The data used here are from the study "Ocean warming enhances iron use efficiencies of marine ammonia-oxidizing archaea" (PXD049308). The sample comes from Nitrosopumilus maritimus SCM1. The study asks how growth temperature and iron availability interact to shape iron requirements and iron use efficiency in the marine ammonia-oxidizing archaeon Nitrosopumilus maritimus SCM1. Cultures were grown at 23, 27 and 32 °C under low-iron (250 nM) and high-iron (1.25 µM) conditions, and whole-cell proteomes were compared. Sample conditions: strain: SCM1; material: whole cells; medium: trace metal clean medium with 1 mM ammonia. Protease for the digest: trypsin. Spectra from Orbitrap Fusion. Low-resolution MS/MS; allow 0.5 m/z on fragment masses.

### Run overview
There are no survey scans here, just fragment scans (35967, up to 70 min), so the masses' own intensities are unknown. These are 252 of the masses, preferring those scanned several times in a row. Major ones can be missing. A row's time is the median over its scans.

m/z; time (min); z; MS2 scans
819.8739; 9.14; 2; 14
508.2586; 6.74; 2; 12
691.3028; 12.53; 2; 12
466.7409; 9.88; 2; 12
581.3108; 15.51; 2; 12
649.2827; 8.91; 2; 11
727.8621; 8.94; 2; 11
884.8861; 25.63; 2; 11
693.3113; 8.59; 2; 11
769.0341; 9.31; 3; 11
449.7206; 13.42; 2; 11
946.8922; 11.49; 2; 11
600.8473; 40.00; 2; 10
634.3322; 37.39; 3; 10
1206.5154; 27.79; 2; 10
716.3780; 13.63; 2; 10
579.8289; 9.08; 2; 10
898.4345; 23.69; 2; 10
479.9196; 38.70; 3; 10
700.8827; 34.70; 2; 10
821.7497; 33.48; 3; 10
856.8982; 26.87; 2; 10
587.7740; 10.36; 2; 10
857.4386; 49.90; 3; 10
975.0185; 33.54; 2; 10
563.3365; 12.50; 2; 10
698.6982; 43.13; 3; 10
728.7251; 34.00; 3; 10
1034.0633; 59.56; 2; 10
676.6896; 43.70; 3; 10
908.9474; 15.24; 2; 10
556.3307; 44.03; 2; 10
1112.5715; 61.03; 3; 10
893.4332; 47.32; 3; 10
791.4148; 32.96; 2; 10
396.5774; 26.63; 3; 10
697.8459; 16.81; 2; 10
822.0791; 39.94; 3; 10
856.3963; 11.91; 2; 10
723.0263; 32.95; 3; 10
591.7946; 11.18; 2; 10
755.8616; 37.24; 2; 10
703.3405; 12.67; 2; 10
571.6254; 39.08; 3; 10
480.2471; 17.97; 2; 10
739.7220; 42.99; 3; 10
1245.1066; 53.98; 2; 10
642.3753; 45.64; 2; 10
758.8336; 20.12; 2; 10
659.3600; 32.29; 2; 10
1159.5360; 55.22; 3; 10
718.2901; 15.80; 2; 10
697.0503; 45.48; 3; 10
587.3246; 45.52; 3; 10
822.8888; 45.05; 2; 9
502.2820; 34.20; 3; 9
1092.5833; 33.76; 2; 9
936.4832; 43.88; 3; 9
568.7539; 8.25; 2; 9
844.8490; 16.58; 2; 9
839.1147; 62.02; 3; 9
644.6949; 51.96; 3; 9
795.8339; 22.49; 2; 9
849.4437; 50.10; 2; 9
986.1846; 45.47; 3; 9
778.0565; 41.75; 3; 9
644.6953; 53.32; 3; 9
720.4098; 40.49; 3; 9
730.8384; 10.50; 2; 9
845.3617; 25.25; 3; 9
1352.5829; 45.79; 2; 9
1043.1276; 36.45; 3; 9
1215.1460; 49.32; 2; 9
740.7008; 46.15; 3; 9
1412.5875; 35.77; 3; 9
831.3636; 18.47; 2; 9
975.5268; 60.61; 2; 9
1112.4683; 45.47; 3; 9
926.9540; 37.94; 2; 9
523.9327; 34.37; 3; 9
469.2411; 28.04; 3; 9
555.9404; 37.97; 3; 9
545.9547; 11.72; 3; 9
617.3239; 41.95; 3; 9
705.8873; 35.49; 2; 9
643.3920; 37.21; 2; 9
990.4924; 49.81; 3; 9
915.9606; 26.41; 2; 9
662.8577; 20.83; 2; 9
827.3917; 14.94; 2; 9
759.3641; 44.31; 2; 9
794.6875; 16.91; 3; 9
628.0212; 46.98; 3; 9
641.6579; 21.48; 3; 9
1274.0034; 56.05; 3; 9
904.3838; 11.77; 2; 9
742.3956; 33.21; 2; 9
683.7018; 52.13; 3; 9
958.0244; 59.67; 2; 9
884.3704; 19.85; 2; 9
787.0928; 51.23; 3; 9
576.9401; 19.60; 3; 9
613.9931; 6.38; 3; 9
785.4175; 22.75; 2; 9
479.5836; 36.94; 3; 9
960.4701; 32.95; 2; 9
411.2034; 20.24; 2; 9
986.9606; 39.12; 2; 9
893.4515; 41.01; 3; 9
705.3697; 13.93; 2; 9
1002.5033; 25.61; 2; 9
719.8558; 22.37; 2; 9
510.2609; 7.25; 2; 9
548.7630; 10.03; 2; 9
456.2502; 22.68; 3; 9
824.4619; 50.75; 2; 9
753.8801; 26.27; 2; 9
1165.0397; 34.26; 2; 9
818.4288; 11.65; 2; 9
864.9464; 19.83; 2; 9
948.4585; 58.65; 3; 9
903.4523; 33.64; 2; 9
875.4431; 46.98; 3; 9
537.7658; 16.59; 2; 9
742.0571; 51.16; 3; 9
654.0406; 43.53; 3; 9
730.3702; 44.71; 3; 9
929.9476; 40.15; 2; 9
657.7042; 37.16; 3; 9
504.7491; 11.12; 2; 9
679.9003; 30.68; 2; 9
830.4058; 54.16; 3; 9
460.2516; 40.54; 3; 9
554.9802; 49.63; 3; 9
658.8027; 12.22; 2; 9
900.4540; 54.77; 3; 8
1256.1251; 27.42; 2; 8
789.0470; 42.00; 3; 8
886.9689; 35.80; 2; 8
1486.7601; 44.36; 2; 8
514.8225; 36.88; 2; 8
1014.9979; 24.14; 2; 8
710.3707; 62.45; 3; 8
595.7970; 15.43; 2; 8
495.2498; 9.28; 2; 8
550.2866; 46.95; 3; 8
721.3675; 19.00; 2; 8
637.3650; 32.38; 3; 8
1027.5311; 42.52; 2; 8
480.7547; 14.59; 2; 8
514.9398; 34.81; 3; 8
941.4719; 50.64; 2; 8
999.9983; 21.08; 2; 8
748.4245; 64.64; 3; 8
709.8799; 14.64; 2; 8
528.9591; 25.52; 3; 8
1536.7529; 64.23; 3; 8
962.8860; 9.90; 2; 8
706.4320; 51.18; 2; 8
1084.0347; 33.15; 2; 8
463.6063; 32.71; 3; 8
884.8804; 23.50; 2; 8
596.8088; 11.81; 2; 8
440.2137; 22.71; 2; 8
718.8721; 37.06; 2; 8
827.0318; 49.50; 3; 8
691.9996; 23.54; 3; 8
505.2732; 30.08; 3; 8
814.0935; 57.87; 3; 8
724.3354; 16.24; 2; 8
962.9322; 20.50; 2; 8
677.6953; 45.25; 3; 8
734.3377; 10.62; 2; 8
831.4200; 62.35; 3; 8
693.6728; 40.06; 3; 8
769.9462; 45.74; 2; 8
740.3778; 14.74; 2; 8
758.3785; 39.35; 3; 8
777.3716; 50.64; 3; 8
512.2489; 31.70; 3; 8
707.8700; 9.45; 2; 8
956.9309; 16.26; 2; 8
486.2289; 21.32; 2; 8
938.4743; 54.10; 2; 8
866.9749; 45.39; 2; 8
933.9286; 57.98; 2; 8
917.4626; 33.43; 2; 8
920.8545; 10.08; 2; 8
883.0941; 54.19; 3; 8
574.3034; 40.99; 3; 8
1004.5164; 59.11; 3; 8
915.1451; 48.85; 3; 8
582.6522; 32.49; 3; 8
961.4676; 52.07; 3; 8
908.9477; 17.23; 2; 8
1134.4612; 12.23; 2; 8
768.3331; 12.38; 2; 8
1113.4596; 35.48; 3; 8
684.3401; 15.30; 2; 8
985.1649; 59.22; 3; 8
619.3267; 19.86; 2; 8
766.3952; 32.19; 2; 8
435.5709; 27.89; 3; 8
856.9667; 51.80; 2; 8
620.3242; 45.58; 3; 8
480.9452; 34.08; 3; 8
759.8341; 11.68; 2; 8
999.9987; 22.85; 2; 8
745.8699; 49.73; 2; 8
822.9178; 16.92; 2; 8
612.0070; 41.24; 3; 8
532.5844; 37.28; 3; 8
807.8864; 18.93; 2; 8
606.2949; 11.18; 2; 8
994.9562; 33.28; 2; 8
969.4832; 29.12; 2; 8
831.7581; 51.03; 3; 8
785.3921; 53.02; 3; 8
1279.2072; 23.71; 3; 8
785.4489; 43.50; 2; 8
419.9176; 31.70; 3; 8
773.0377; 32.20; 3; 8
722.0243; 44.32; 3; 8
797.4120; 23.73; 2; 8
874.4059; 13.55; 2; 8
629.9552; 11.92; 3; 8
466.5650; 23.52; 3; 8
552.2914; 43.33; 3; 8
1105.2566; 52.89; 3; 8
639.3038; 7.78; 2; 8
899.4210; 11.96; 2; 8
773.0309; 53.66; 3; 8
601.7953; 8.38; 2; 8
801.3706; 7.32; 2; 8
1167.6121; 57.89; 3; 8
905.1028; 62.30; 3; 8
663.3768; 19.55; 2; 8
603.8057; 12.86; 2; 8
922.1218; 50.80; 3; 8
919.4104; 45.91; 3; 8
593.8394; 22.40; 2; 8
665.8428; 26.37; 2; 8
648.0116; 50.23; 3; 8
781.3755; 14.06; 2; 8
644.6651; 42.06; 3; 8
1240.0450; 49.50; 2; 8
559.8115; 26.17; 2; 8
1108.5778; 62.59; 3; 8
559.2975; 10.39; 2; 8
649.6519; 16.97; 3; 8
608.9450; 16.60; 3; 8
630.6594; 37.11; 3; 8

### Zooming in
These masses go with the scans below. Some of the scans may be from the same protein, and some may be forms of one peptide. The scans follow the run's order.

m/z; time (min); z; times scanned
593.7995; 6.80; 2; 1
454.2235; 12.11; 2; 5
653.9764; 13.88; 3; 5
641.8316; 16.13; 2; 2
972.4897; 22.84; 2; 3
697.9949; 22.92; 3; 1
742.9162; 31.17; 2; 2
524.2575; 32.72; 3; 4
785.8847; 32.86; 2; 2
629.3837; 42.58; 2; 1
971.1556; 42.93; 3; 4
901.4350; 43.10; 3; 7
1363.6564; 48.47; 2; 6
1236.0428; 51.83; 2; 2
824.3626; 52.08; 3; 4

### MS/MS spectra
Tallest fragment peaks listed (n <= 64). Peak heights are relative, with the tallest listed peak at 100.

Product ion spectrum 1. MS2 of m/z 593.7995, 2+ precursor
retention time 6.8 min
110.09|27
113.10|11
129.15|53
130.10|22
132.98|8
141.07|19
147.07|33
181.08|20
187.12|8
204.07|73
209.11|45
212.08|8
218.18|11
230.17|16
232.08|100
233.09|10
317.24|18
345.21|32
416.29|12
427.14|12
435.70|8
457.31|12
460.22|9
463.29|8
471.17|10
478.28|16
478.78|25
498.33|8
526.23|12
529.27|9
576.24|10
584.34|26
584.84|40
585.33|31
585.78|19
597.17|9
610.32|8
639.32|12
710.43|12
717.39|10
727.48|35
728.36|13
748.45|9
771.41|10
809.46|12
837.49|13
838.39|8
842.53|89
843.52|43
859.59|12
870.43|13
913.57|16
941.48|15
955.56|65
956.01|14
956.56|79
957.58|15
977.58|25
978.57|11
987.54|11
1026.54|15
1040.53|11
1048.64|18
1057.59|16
Peptide candidates:
1) C(+57.02)AIDSSHVAVK: 99%
Peak assignments:
immonium H 110.09
y1-H2O 129.15
a1 132.98
y1 147.07
a2 204.07
b2 232.08
y3 or a3 317.24
b3 345.21
y4 416.29
b4 460.22
y9^2+ 478.28
b5-H2O 529.27
precursor-H2O^2+ 584.84
y7-NH3 710.43
y7 727.48
y7 isotope 728.36
b7 771.41
y8 842.53
y8 isotope 843.52
b8 870.43
b9 941.48
y9 955.56
y10 1026.54
b10 1040.53

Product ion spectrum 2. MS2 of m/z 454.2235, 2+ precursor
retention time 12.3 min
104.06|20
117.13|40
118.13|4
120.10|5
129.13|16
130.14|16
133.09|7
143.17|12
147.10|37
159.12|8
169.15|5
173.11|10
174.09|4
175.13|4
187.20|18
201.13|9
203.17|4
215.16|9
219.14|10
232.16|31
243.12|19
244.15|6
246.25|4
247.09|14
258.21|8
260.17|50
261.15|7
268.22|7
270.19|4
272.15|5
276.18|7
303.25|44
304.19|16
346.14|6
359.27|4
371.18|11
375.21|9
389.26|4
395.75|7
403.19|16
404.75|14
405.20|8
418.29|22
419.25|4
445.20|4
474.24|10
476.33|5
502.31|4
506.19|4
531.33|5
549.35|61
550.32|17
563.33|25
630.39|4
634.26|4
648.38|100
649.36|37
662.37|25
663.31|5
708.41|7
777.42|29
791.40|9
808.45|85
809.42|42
Peptide candidates:
1) VC(+57.02)VMDGVK: 99%
Peak assignments:
immonium M 104.06
y1-H2O 129.13
y1 147.10
a2 232.16
b2-NH3 243.12
y2 246.25
b2 260.17
y3 303.25
b3 359.27
y7^2+ 404.75
y4 418.29
y4 isotope 419.25
y5-H2O 531.33
y5 549.35
y5 isotope 550.32
y6-H2O 630.39
y6 648.38
y6 isotope 649.36
b6 662.37
b6 isotope 663.31
y7-NH3 791.40
y7 808.45
y7 isotope 809.42

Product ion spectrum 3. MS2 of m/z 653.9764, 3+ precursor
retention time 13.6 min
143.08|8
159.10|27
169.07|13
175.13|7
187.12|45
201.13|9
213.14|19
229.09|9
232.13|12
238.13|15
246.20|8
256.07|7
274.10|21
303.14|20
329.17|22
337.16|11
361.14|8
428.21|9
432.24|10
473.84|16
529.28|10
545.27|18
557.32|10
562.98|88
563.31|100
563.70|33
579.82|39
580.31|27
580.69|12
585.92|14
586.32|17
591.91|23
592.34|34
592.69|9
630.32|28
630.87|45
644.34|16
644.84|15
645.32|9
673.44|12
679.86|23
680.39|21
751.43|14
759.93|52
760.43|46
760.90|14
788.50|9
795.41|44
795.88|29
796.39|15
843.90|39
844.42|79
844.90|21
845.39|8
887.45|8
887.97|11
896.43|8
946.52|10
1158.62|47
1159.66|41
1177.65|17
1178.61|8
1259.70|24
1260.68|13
Peptide candidates:
1) DASPAC(+57.02)VTPDSADKLEQR: 99%
Peak assignments:
a2 159.10
b2-H2O 169.07
y1 175.13
b2 187.12
a3 246.20
b3-H2O 256.07
b3 274.10
y2 303.14
y3 432.24
y8^2+ 473.84
y4 545.27
y15^3+ 563.31
y10^2+ 579.82
y16^3+ 592.34
y11^2+ 630.32
b13^2+ 644.34
y5 673.44
y12^2+ 679.86
y13^2+ 759.93
y6 788.50
y14^2+ 795.41
y15^2+ 843.90
y16^2+ 887.45
y8 946.52
y10 1158.62
y10 isotope 1159.66
y11 1259.70
y11 isotope 1260.68

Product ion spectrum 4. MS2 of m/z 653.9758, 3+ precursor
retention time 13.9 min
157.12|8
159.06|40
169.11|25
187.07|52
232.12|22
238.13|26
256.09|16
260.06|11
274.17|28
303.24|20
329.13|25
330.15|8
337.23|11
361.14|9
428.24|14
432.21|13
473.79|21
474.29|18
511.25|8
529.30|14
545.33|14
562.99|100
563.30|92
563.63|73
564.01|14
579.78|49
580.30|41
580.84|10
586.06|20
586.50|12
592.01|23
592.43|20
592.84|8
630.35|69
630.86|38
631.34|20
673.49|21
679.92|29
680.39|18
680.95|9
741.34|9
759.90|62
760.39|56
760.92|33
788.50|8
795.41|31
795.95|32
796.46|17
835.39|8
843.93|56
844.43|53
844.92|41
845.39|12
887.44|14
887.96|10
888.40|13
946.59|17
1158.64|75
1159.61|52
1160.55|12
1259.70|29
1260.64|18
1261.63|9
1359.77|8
The same precursor as scan 3 and at about the same time. The peaks in common include that scan's y11^2+, y12^2+, y13^2+, y14^2+, y15^2+, y15^3+, y16^2+ and y16^3+.
Peptide candidates:
1) DASPAC(+57.02)VTPDSADKLEQR: 99%
Peak assignments:
y1-H2O 157.12
a2 159.06
b2-H2O 169.11
b2 187.07
b3-H2O 256.09
b3 274.17
y2 303.24
y5^2+ 337.23
y3 432.21
y8^2+ 473.79
y4 545.33
y15^3+ 562.99
y10^2+ 579.78
y16^3+ 592.01
y11^2+ 630.35
y5 673.49
y12^2+ 679.92
y13^2+ 759.90
y6 788.50
y14^2+ 795.41
y15^2+ 843.93
y16^2+ 887.44
y8 946.59
y10 1158.64
y10 isotope 1159.61
y11 1259.70
y11 isotope 1260.64

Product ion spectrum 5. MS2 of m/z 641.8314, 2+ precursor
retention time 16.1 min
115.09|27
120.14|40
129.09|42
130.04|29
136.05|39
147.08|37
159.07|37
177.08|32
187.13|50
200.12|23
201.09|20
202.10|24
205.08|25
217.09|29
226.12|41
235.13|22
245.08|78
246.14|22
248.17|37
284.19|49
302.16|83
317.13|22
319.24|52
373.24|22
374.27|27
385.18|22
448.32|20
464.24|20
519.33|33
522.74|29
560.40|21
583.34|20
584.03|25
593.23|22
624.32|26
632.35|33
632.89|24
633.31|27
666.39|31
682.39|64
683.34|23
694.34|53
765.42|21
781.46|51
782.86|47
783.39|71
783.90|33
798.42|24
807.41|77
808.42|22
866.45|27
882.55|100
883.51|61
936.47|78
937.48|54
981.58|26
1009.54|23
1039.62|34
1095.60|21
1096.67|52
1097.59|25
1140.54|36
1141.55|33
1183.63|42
Peptide candidates:
1) VSDVTVYAEATK: 99%
Peak assignments:
y1-H2O 129.09
immonium Y 136.05
y1 147.08
a2 159.07
b2 187.13
y2 248.17
b3-H2O 284.19
b3 302.16
y3 319.24
a4 373.24
y4 448.32
y5 519.33
b6-H2O 583.34
precursor-H2O^2+ 632.35
y6 682.39
y6 isotope 683.34
y7 781.46
y8 882.55
y8 isotope 883.51
y9 981.58
y10 1096.67
y10 isotope 1097.59
y11 1183.63

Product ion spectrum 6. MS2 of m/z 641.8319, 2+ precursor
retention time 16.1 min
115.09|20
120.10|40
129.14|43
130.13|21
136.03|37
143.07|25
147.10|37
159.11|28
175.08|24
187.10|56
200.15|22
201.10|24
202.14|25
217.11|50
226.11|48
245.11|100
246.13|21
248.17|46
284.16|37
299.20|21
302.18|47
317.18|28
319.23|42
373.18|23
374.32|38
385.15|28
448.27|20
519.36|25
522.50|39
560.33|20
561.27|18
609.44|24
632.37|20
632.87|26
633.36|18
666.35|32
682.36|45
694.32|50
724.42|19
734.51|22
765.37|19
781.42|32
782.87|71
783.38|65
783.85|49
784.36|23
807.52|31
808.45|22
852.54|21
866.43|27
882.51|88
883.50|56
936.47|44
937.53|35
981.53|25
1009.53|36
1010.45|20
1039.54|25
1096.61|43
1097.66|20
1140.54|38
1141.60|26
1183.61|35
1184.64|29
Same precursor as scan 5 and at about the same time. The peaks in common include scan 5's y4, y5, y6, y7, y8, y9, y10 and y11.
Peptide candidates:
1) VSDVTVYAEATK: 99%
Peak assignments:
y1-H2O 129.14
immonium Y 136.03
y1 147.10
a2 159.11
b2 187.10
y2 248.17
b3-H2O 284.16
b3 302.18
y3 319.23
a4 373.18
y4 448.27
y5 519.36
precursor-H2O^2+ 632.87
y6 682.36
y7 781.42
y8 882.51
y8 isotope 883.50
y9 981.53
y10 1096.61
y10 isotope 1097.66
y11 1183.61
y11 isotope 1184.64

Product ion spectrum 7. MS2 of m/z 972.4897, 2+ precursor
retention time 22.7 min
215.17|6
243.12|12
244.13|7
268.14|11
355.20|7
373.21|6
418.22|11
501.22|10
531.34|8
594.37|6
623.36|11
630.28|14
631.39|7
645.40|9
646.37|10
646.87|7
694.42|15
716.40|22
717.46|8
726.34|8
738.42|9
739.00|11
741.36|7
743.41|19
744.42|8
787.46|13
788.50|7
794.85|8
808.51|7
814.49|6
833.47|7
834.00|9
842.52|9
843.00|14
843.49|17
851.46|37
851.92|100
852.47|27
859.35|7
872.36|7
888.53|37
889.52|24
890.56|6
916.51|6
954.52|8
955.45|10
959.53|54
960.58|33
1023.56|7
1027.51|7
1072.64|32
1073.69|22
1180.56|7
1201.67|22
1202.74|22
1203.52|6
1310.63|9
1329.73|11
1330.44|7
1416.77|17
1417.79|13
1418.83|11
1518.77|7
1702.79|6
Peptide candidates:
1) LEPSTSQEIATAANLNER: 99%
Peak assignments:
a2 215.17
b2 243.12
y3 418.22
y4 531.34
y5 645.40
y6 716.40
y6 isotope 717.46
b7-NH3 726.34
b7 743.41
b7 isotope 744.42
y7 787.46
y7 isotope 788.50
y16-H2O^2+ 842.52
y16^2+ 851.92
b8 872.36
y8 888.53
y8 isotope 889.52
y9 959.53
y9 isotope 960.58
y10 1072.64
y10 isotope 1073.69
y11 1201.67
y12 1329.73
y13 1416.77
y13 isotope 1417.79

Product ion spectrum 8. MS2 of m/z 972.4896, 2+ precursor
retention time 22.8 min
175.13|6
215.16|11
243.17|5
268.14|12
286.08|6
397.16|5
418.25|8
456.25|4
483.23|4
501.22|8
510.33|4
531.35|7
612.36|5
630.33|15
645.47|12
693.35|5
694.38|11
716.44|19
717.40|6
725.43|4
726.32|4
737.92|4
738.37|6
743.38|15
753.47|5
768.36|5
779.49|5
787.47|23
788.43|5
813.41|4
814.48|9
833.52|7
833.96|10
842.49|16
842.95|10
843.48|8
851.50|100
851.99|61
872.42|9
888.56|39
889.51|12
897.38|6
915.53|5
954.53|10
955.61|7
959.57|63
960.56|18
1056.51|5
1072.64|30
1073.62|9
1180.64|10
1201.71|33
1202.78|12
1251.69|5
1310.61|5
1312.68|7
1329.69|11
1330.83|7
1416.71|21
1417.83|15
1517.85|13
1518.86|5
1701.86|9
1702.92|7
The same precursor as scan 7 and at about the same time. The peaks in common include scan 7's y7, y8, y9, y10, y11, y12, y13 and y16^2+.
Peptide candidates:
1) LEPSTSQEIATAANLNER: 99%
Peak assignments:
y1 175.13
a2 215.16
b2 243.17
y3 418.25
b5-H2O 510.33
y4 531.35
y5 645.47
y6 716.44
y6 isotope 717.40
b7-H2O 725.43
b7 743.38
y7 787.47
y7 isotope 788.43
y16-H2O^2+ 842.49
y16^2+ 851.50
b8 872.42
y8 888.56
y8 isotope 889.51
y9 959.57
y9 isotope 960.56
b10 1056.51
y10 1072.64
y10 isotope 1073.62
y11 1201.71
y11 isotope 1202.78
y12-NH3 1312.68
y12 1329.69
y12 isotope 1330.83
y13 1416.71
y13 isotope 1417.83
y14 1517.85
y14 isotope 1518.86
y16 1701.86
y16 isotope 1702.92

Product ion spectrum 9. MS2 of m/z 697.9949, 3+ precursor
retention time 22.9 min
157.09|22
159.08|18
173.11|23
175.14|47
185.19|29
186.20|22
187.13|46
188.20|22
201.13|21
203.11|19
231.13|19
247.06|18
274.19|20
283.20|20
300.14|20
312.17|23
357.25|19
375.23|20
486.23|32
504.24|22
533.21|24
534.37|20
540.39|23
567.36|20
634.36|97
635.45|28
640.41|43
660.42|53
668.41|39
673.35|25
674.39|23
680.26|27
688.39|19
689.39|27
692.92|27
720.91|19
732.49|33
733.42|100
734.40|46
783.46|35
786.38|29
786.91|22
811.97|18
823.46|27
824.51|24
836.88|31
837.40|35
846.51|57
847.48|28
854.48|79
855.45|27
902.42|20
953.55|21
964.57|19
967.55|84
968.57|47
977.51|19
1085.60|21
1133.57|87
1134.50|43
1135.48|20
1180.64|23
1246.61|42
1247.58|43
Peptide candidates:
1) MLQHYETDDIIVTNEDR: 99%
Peak assignments:
y1-H2O 157.09
y1 175.14
y4 533.21
b9^2+ 567.36
y5 634.36
y5 isotope 635.45
b5 673.35
b11^2+ 680.26
b12-H2O^2+ 720.91
y6 733.42
y6 isotope 734.40
b14^2+ 837.40
y7 846.51
y7 isotope 847.48
b9 1133.57
b9 isotope 1134.50
b10 1246.61

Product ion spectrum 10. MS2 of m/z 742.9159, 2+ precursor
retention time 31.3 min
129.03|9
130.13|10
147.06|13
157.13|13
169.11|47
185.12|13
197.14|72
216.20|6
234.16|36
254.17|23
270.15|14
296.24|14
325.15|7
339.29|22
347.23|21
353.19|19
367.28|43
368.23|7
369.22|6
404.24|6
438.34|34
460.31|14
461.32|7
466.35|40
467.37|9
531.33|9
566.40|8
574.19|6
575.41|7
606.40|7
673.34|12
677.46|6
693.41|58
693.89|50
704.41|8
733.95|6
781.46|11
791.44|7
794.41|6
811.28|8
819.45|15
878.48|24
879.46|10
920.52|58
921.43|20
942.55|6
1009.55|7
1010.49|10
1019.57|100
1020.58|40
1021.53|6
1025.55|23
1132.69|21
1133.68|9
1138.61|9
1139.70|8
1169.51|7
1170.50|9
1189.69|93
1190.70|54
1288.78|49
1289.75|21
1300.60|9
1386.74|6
Peptide candidates:
1) VPVGIVTDEDILSK: 99%
Peak assignments:
y1-NH3 130.13
y1 147.06
a2 169.11
b2 197.14
y2-H2O 216.20
y2 234.16
b3 296.24
a4 325.15
y3 347.23
b4 353.19
a5 438.34
y4 460.31
b5 466.35
b5 isotope 467.37
y5 575.41
y13^2+ 693.41
y6 704.41
precursor-H2O^2+ 733.95
b8 781.46
y7 819.45
y8 920.52
y8 isotope 921.43
y9 1019.57
y9 isotope 1020.58
b10 1025.55
y10 1132.69
y10 isotope 1133.68
b11 1138.61
b11 isotope 1139.70
y11 1189.69
y11 isotope 1190.70
y12 1288.78
y12 isotope 1289.75

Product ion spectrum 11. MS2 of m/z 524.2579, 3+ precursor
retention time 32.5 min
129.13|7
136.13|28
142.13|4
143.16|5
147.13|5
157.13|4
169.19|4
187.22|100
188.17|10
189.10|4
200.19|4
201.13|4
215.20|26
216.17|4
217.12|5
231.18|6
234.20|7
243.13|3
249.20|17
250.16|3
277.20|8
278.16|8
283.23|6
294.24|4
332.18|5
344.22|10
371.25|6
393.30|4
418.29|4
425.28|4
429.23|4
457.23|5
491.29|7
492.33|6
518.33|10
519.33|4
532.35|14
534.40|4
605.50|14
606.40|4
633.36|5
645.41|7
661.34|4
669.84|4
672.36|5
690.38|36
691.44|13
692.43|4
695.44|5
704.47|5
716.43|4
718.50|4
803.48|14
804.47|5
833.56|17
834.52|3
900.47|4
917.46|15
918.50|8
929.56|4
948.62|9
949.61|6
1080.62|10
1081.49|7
Peptide candidates:
1) TIEFYNLGDFHSK: 99%
Peak assignments:
y1-H2O 129.13
immonium Y 136.13
y1 147.13
a2 187.22
b2 215.20
y2-NH3 217.12
y2 234.20
b3 344.22
y3 371.25
b4 491.29
y4 518.33
y4 isotope 519.33
y10-H2O^2+ 605.50
y5 633.36
y6-H2O 672.36
y6 690.38
y6 isotope 691.44
y7 803.48
y7 isotope 804.47
y8-NH3 900.47
y8 917.46
y8 isotope 918.50
y9 1080.62
y9 isotope 1081.49

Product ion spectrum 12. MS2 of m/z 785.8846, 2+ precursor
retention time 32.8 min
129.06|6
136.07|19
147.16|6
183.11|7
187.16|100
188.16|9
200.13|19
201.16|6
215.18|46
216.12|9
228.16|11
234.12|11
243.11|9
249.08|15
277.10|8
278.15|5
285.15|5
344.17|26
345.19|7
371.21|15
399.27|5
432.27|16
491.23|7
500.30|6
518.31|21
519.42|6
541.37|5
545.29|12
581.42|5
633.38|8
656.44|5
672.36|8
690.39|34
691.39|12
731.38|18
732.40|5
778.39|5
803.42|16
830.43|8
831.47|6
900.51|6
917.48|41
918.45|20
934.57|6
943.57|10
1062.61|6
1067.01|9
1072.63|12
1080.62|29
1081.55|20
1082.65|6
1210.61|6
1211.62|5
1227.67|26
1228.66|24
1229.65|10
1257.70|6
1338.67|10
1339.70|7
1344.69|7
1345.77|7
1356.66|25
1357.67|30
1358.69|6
The same neutral mass as scan 11, in a different charge state and at about the same time. Shared peaks include that scan's y2, y3, y4, y5, y6, y7, y8 and y9.
Peptide candidates:
1) TIEFYNLGDFHSK: 99%
Peak assignments:
y1-H2O 129.06
immonium Y 136.07
y1 147.16
a2 187.16
b2 215.18
y2 234.12
b3 344.17
y3 371.21
b4 491.23
y4-H2O 500.30
y4 518.31
y4 isotope 519.42
y5 633.38
y6-H2O 672.36
y6 690.39
y6 isotope 691.39
y7 803.42
y8-NH3 900.51
y8 917.48
y8 isotope 918.45
y9-H2O 1062.61
y9 1080.62
y9 isotope 1081.55
y10-NH3 1210.61
y10-NH3 isotope 1211.62
y10 1227.67
y10 isotope 1228.66
y11-H2O 1338.67
y11 1356.66

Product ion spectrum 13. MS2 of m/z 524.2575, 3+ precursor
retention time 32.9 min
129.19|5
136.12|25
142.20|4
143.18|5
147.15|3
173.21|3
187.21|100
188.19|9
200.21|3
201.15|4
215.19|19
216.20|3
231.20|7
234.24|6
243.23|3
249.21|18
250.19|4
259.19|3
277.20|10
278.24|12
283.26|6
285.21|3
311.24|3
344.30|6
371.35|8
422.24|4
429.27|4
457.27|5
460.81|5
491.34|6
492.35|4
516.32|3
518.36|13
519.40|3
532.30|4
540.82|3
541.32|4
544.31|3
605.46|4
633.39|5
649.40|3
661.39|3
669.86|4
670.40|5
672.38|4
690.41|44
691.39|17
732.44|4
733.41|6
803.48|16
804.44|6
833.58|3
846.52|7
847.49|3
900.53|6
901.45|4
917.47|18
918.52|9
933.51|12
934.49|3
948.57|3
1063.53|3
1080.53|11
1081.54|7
Same precursor as scan 11 and at about the same time. Recurring here: that scan's y2, y3, y4, y5, y6, y7, y8 and y9.
Peptide candidates:
1) TIEFYNLGDFHSK: 99%
Peak assignments:
y1-H2O 129.19
immonium Y 136.12
y1 147.15
a2 187.21
b2 215.19
y2 234.24
b3 344.30
y3 371.35
b4 491.34
y4 518.36
y4 isotope 519.40
y9^2+ 540.82
y5 633.39
y6-H2O 672.38
y6 690.41
y6 isotope 691.39
y7 803.48
y7 isotope 804.44
y8-NH3 900.53
y8-NH3 isotope 901.45
y8 917.47
y8 isotope 918.52
y9-NH3 1063.53
y9 1080.53
y9 isotope 1081.54

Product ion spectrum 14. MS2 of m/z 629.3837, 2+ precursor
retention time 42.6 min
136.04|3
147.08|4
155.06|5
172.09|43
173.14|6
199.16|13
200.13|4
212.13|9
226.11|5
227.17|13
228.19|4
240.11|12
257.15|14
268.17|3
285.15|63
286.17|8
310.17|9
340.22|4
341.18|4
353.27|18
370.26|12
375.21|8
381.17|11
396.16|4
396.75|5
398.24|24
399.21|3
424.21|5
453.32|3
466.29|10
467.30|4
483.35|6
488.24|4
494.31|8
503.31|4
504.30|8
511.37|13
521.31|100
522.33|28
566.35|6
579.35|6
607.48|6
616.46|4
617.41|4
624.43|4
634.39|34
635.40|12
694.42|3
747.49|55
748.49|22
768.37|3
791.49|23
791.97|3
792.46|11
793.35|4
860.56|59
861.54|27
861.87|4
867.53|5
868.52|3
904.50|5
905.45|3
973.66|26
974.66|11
Peptide candidates:
1) GNLLILLPNYK: 99%
Peak assignments:
immonium Y 136.04
y1 147.08
b2-NH3 155.06
b2 172.09
a3 257.15
b3-NH3 268.17
b3 285.15
y2 310.17
a4 370.26
b4-NH3 381.17
b4 398.24
b4 isotope 399.21
y3 424.21
a5 483.35
b5-NH3 494.31
y4-H2O 503.31
y4-NH3 504.30
b5 511.37
y4 521.31
y4 isotope 522.33
b6-NH3 607.48
y5-NH3 617.41
b6 624.43
y5 634.39
y5 isotope 635.40
y6 747.49
y6 isotope 748.49
y7 860.56
y7 isotope 861.54
y8 973.66
y8 isotope 974.66

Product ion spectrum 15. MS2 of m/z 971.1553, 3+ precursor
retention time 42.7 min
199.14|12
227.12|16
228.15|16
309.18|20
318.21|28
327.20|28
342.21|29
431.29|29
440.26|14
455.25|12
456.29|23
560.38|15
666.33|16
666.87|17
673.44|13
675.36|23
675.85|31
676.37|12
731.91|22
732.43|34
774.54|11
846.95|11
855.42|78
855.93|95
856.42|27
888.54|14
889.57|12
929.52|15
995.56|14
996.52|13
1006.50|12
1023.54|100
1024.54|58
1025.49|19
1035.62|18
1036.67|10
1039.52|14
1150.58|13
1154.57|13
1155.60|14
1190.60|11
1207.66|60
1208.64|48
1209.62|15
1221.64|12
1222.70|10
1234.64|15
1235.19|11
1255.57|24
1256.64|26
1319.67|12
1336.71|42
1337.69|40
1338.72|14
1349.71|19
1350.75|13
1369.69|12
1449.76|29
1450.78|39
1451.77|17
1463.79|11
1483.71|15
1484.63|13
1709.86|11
Peptide candidates:
1) SENNPDRPIPTQILEGDFNTLEIGNK: 99%
Peak assignments:
b2-H2O 199.14
y3 318.21
y4 431.29
y5 560.38
y6 673.44
b12^2+ 675.36
b13^2+ 731.91
y7 774.54
y8 888.54
a9 995.56
b9-NH3 1006.50
b9 1023.54
b9 isotope 1024.54
y9 1035.62
y9 isotope 1036.67
y10 1150.58
y11-NH3 1190.60
y11 1207.66
y11 isotope 1208.64
b11 1221.64
b11 isotope 1222.70
y22^2+ 1234.64
y12-NH3 1319.67
y12 1336.71
y12 isotope 1337.69
b12 1349.71
b12 isotope 1350.75
y13 1449.76

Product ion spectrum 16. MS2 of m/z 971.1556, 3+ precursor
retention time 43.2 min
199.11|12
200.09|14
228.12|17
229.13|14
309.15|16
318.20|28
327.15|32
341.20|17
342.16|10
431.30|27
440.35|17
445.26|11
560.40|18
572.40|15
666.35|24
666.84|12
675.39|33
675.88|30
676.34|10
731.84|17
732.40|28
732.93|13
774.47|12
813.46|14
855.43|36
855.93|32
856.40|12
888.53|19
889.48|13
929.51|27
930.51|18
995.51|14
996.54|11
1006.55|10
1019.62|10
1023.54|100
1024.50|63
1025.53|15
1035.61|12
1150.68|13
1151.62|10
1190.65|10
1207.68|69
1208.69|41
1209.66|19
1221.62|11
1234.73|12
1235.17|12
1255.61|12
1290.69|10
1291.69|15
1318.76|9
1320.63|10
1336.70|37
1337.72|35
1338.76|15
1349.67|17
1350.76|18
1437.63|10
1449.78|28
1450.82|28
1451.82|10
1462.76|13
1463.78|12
The same precursor as scan 15 and at about the same time. Shared peaks include that scan's y5, y7, y8, y9, y10, y11, y12 and y13.
Peptide candidates:
1) SENNPDRPIPTQILEGDFNTLEIGNK: 99%
Peak assignments:
b2-H2O 199.11
y3 318.20
y4 431.30
b4 445.26
y5 560.40
b12^2+ 675.39
b13^2+ 731.84
y7 774.47
b7 813.46
y8 888.53
y8 isotope 889.48
a9 995.51
b9-NH3 1006.55
b9 1023.54
b9 isotope 1024.50
y9 1035.61
y10 1150.68
y10 isotope 1151.62
y11-NH3 1190.65
y11 1207.68
y11 isotope 1208.69
b11 1221.62
y12 1336.70
y12 isotope 1337.72
b12 1349.67
b12 isotope 1350.76
y13 1449.78
y13 isotope 1450.82
b13 1462.76
b13 isotope 1463.78

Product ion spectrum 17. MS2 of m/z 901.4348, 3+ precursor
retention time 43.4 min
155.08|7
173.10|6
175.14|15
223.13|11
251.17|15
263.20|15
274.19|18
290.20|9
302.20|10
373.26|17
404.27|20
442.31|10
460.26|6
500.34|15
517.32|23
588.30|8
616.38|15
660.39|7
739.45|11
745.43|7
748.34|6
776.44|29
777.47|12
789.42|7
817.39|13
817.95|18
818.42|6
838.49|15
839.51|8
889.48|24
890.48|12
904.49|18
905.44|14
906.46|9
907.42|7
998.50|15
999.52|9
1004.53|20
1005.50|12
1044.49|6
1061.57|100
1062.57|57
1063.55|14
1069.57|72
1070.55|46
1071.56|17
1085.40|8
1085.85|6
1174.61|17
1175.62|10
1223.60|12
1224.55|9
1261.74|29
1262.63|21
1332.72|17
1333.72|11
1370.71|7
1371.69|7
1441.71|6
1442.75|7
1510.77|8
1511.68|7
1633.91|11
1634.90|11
Peptide candidates:
1) HIPYNNVC(+57.02)APGFASLGDLC(+57.02)VLNDR: 99%
Peak assignments:
y1 175.14
a2 223.13
b2 251.17
y2 290.20
y3 404.27
y4-NH3 500.34
y4 517.32
y5 616.38
b6 739.45
y6 776.44
y6 isotope 777.47
y15^2+ 817.39
b7 838.49
b7 isotope 839.51
y7 889.48
y7 isotope 890.48
b8 998.50
b8 isotope 999.52
y8 1004.53
y8 isotope 1005.50
y9 1061.57
y9 isotope 1062.57
b9 1069.57
b9 isotope 1070.55
y10 1174.61
y10 isotope 1175.62
b11 1223.60
b11 isotope 1224.55
y11 1261.74
y11 isotope 1262.63
y12 1332.72
y12 isotope 1333.72
b12 1370.71
b12 isotope 1371.69
b13 1441.71
b13 isotope 1442.75
b14-H2O 1510.77
y15 1633.91
y15 isotope 1634.90

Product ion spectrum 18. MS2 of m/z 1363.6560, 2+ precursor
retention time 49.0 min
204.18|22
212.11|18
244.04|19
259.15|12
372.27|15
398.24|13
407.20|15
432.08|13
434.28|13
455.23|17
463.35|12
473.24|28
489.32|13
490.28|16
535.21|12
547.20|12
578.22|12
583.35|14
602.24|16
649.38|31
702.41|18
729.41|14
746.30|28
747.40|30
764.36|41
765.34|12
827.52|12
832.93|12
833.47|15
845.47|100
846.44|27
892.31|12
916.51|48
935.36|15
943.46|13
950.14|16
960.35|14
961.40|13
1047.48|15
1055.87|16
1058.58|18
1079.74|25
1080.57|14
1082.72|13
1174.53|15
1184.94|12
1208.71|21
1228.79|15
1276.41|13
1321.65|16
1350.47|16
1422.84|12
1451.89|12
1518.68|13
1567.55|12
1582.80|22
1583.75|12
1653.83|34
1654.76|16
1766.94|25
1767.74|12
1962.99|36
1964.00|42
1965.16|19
Peptide candidates:
1) GWQTQYPVIAC(+57.02)TLEYAPVC(+57.02)GIDGK: 99%
Peak assignments:
y2 204.18
b2 244.04
b3 372.27
b4-H2O 455.23
b4 473.24
y5 489.32
b5-H2O 583.35
y6 649.38
b6-H2O 746.30
b6-NH3 747.40
b6 764.36
b6 isotope 765.34
y15^2+ or y8-H2O 827.52
a7 833.47
y8 845.47
y8 isotope 846.44
y9 916.51
b8-NH3 943.46
y10 1079.74
y10 isotope 1080.57
y11 1208.71
y12 1321.65
y13 1422.84
b13 1518.68
y14 1582.80
y14 isotope 1583.75
y15 1653.83
y15 isotope 1654.76
y16 1766.94
y16 isotope 1767.74
y18 1962.99
y18 isotope 1964.00

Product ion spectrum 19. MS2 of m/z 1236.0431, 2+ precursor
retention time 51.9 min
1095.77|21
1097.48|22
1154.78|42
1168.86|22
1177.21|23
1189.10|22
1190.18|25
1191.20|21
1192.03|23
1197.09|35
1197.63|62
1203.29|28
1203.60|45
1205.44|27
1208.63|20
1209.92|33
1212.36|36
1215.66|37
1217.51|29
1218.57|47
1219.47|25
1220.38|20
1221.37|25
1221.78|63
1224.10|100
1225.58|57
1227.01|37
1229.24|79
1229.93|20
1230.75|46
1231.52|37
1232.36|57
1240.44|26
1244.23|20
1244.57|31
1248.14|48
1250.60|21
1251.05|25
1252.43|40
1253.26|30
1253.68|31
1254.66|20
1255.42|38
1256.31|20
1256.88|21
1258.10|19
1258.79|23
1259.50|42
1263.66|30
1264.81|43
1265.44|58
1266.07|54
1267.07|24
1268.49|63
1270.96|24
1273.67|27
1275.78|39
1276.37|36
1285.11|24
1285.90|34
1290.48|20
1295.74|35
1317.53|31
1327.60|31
Peptide candidates:
1) LGNLDAFMDDHC(+57.02)NAMIEYLTQ: 60%
2) another sequence or form: 40%
Peak assignments:
precursor-H2O^2+ 1227.01

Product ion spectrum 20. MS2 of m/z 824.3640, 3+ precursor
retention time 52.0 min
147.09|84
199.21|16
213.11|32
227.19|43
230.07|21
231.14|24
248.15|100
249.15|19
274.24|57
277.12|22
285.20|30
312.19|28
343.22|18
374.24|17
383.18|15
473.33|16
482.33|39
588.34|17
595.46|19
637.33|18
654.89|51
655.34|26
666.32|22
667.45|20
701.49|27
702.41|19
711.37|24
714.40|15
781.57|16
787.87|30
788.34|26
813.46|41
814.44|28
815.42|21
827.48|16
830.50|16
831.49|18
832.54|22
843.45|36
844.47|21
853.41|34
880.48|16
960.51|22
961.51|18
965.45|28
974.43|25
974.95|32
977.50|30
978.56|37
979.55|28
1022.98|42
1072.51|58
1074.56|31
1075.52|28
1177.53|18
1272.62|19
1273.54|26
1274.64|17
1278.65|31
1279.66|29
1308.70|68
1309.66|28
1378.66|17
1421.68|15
Peptide candidates:
1) LGNLDAFMDDHC(+57.02)NAMIEYLTQ: 90%
Peak assignments:
y1 147.09
y2-H2O 230.07
y2-NH3 231.14
y2 248.15
b3 285.20
y3-H2O 343.22
b7-NH3 714.40
b14^2+ 787.87
b15^2+ 853.41
y7-NH3 880.48
b9-NH3 960.51
b17-H2O^2+ 965.45
b17^2+ 974.43
b9 977.50

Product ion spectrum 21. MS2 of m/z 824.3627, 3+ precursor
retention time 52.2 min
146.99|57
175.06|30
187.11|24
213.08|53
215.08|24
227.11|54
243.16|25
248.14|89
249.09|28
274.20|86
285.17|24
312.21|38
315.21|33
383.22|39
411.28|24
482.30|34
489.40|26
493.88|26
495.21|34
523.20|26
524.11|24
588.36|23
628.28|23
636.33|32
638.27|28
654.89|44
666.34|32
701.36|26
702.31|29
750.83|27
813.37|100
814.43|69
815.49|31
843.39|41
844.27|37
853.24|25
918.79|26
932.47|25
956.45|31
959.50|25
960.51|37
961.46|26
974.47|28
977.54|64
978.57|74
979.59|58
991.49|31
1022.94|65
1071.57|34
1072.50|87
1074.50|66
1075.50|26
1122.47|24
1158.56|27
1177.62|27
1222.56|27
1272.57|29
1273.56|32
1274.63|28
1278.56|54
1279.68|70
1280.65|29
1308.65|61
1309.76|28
Same precursor as scan 20 and at about the same time. Shared peaks include scan 20's b3, b9, b15^2+, b17^2+, y1 and y2.
Peptide candidates:
1) LGNLDAFMDDHC(+57.02)NAMIEYLTQ: 90%
Peak assignments:
y1 146.99
y2 248.14
b3 285.17
b9^2+ 489.40
b15^2+ 853.24
b9-H2O 959.50
b17^2+ 974.47
b9 977.54

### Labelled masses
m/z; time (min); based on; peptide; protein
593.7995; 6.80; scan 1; C(+57.02)AIDSSHVAVK; Beta-lactamase domain protein (A9A2L5)
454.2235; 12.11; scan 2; VC(+57.02)VMDGVK; Beta-lactamase domain protein (A9A2L5)
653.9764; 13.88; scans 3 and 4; DASPAC(+57.02)VTPDSADKLEQR; Beta-lactamase domain protein (A9A2L5)
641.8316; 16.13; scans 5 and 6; VSDVTVYAEATK; CBS domain containing protein (A9A4H1)
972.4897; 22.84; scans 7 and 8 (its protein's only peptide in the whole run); LEPSTSQEIATAANLNER; Methyltransferase type 11 (A9A3U1) (rests on one peptide)
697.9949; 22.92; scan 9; MLQHYETDDIIVTNEDR; CBS domain containing protein (A9A4H1)
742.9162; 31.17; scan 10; VPVGIVTDEDILSK; CBS domain containing protein (A9A4H1)
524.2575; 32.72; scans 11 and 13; TIEFYNLGDFHSK; Beta-lactamase domain protein (A9A2L5)
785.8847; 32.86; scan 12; TIEFYNLGDFHSK; Beta-lactamase domain protein (A9A2L5)
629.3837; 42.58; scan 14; GNLLILLPNYK; Beta-lactamase domain protein (A9A2L5)
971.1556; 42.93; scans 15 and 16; SENNPDRPIPTQILEGDFNTLEIGNK; Beta-lactamase domain protein (A9A2L5)
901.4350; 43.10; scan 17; HIPYNNVC(+57.02)APGFASLGDLC(+57.02)VLNDR; Beta-lactamase domain protein (A9A2L5)
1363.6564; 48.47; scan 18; GWQTQYPVIAC(+57.02)TLEYAPVC(+57.02)GIDGK; Beta-lactamase domain protein (A9A2L5)
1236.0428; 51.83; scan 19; LGNLDAFMDDHC(+57.02)NAMIEYLTQ (uncertain); Beta-lactamase domain protein (A9A2L5), if the peptide is right
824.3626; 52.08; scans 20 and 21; LGNLDAFMDDHC(+57.02)NAMIEYLTQ; Beta-lactamase domain protein (A9A2L5)

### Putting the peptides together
- Scans 1, 2, 3, 4, 11, 12, 13, 14, 15, 16, 17, 18, 20 and 21: 9 peptides of Beta-lactamase domain protein (Nmar_1358, A9A2L5). These scans cover residues 57-80, 90-97, 130-171, 177-187, 313-362 and 459-479 of its 479 residues. Scan 19 may belong here too.
- Scans 5, 6, 9 and 10: 3 peptides of CBS domain containing protein (Nmar_0764, A9A4H1). These scans cover residues 40-82 of its 605 residues.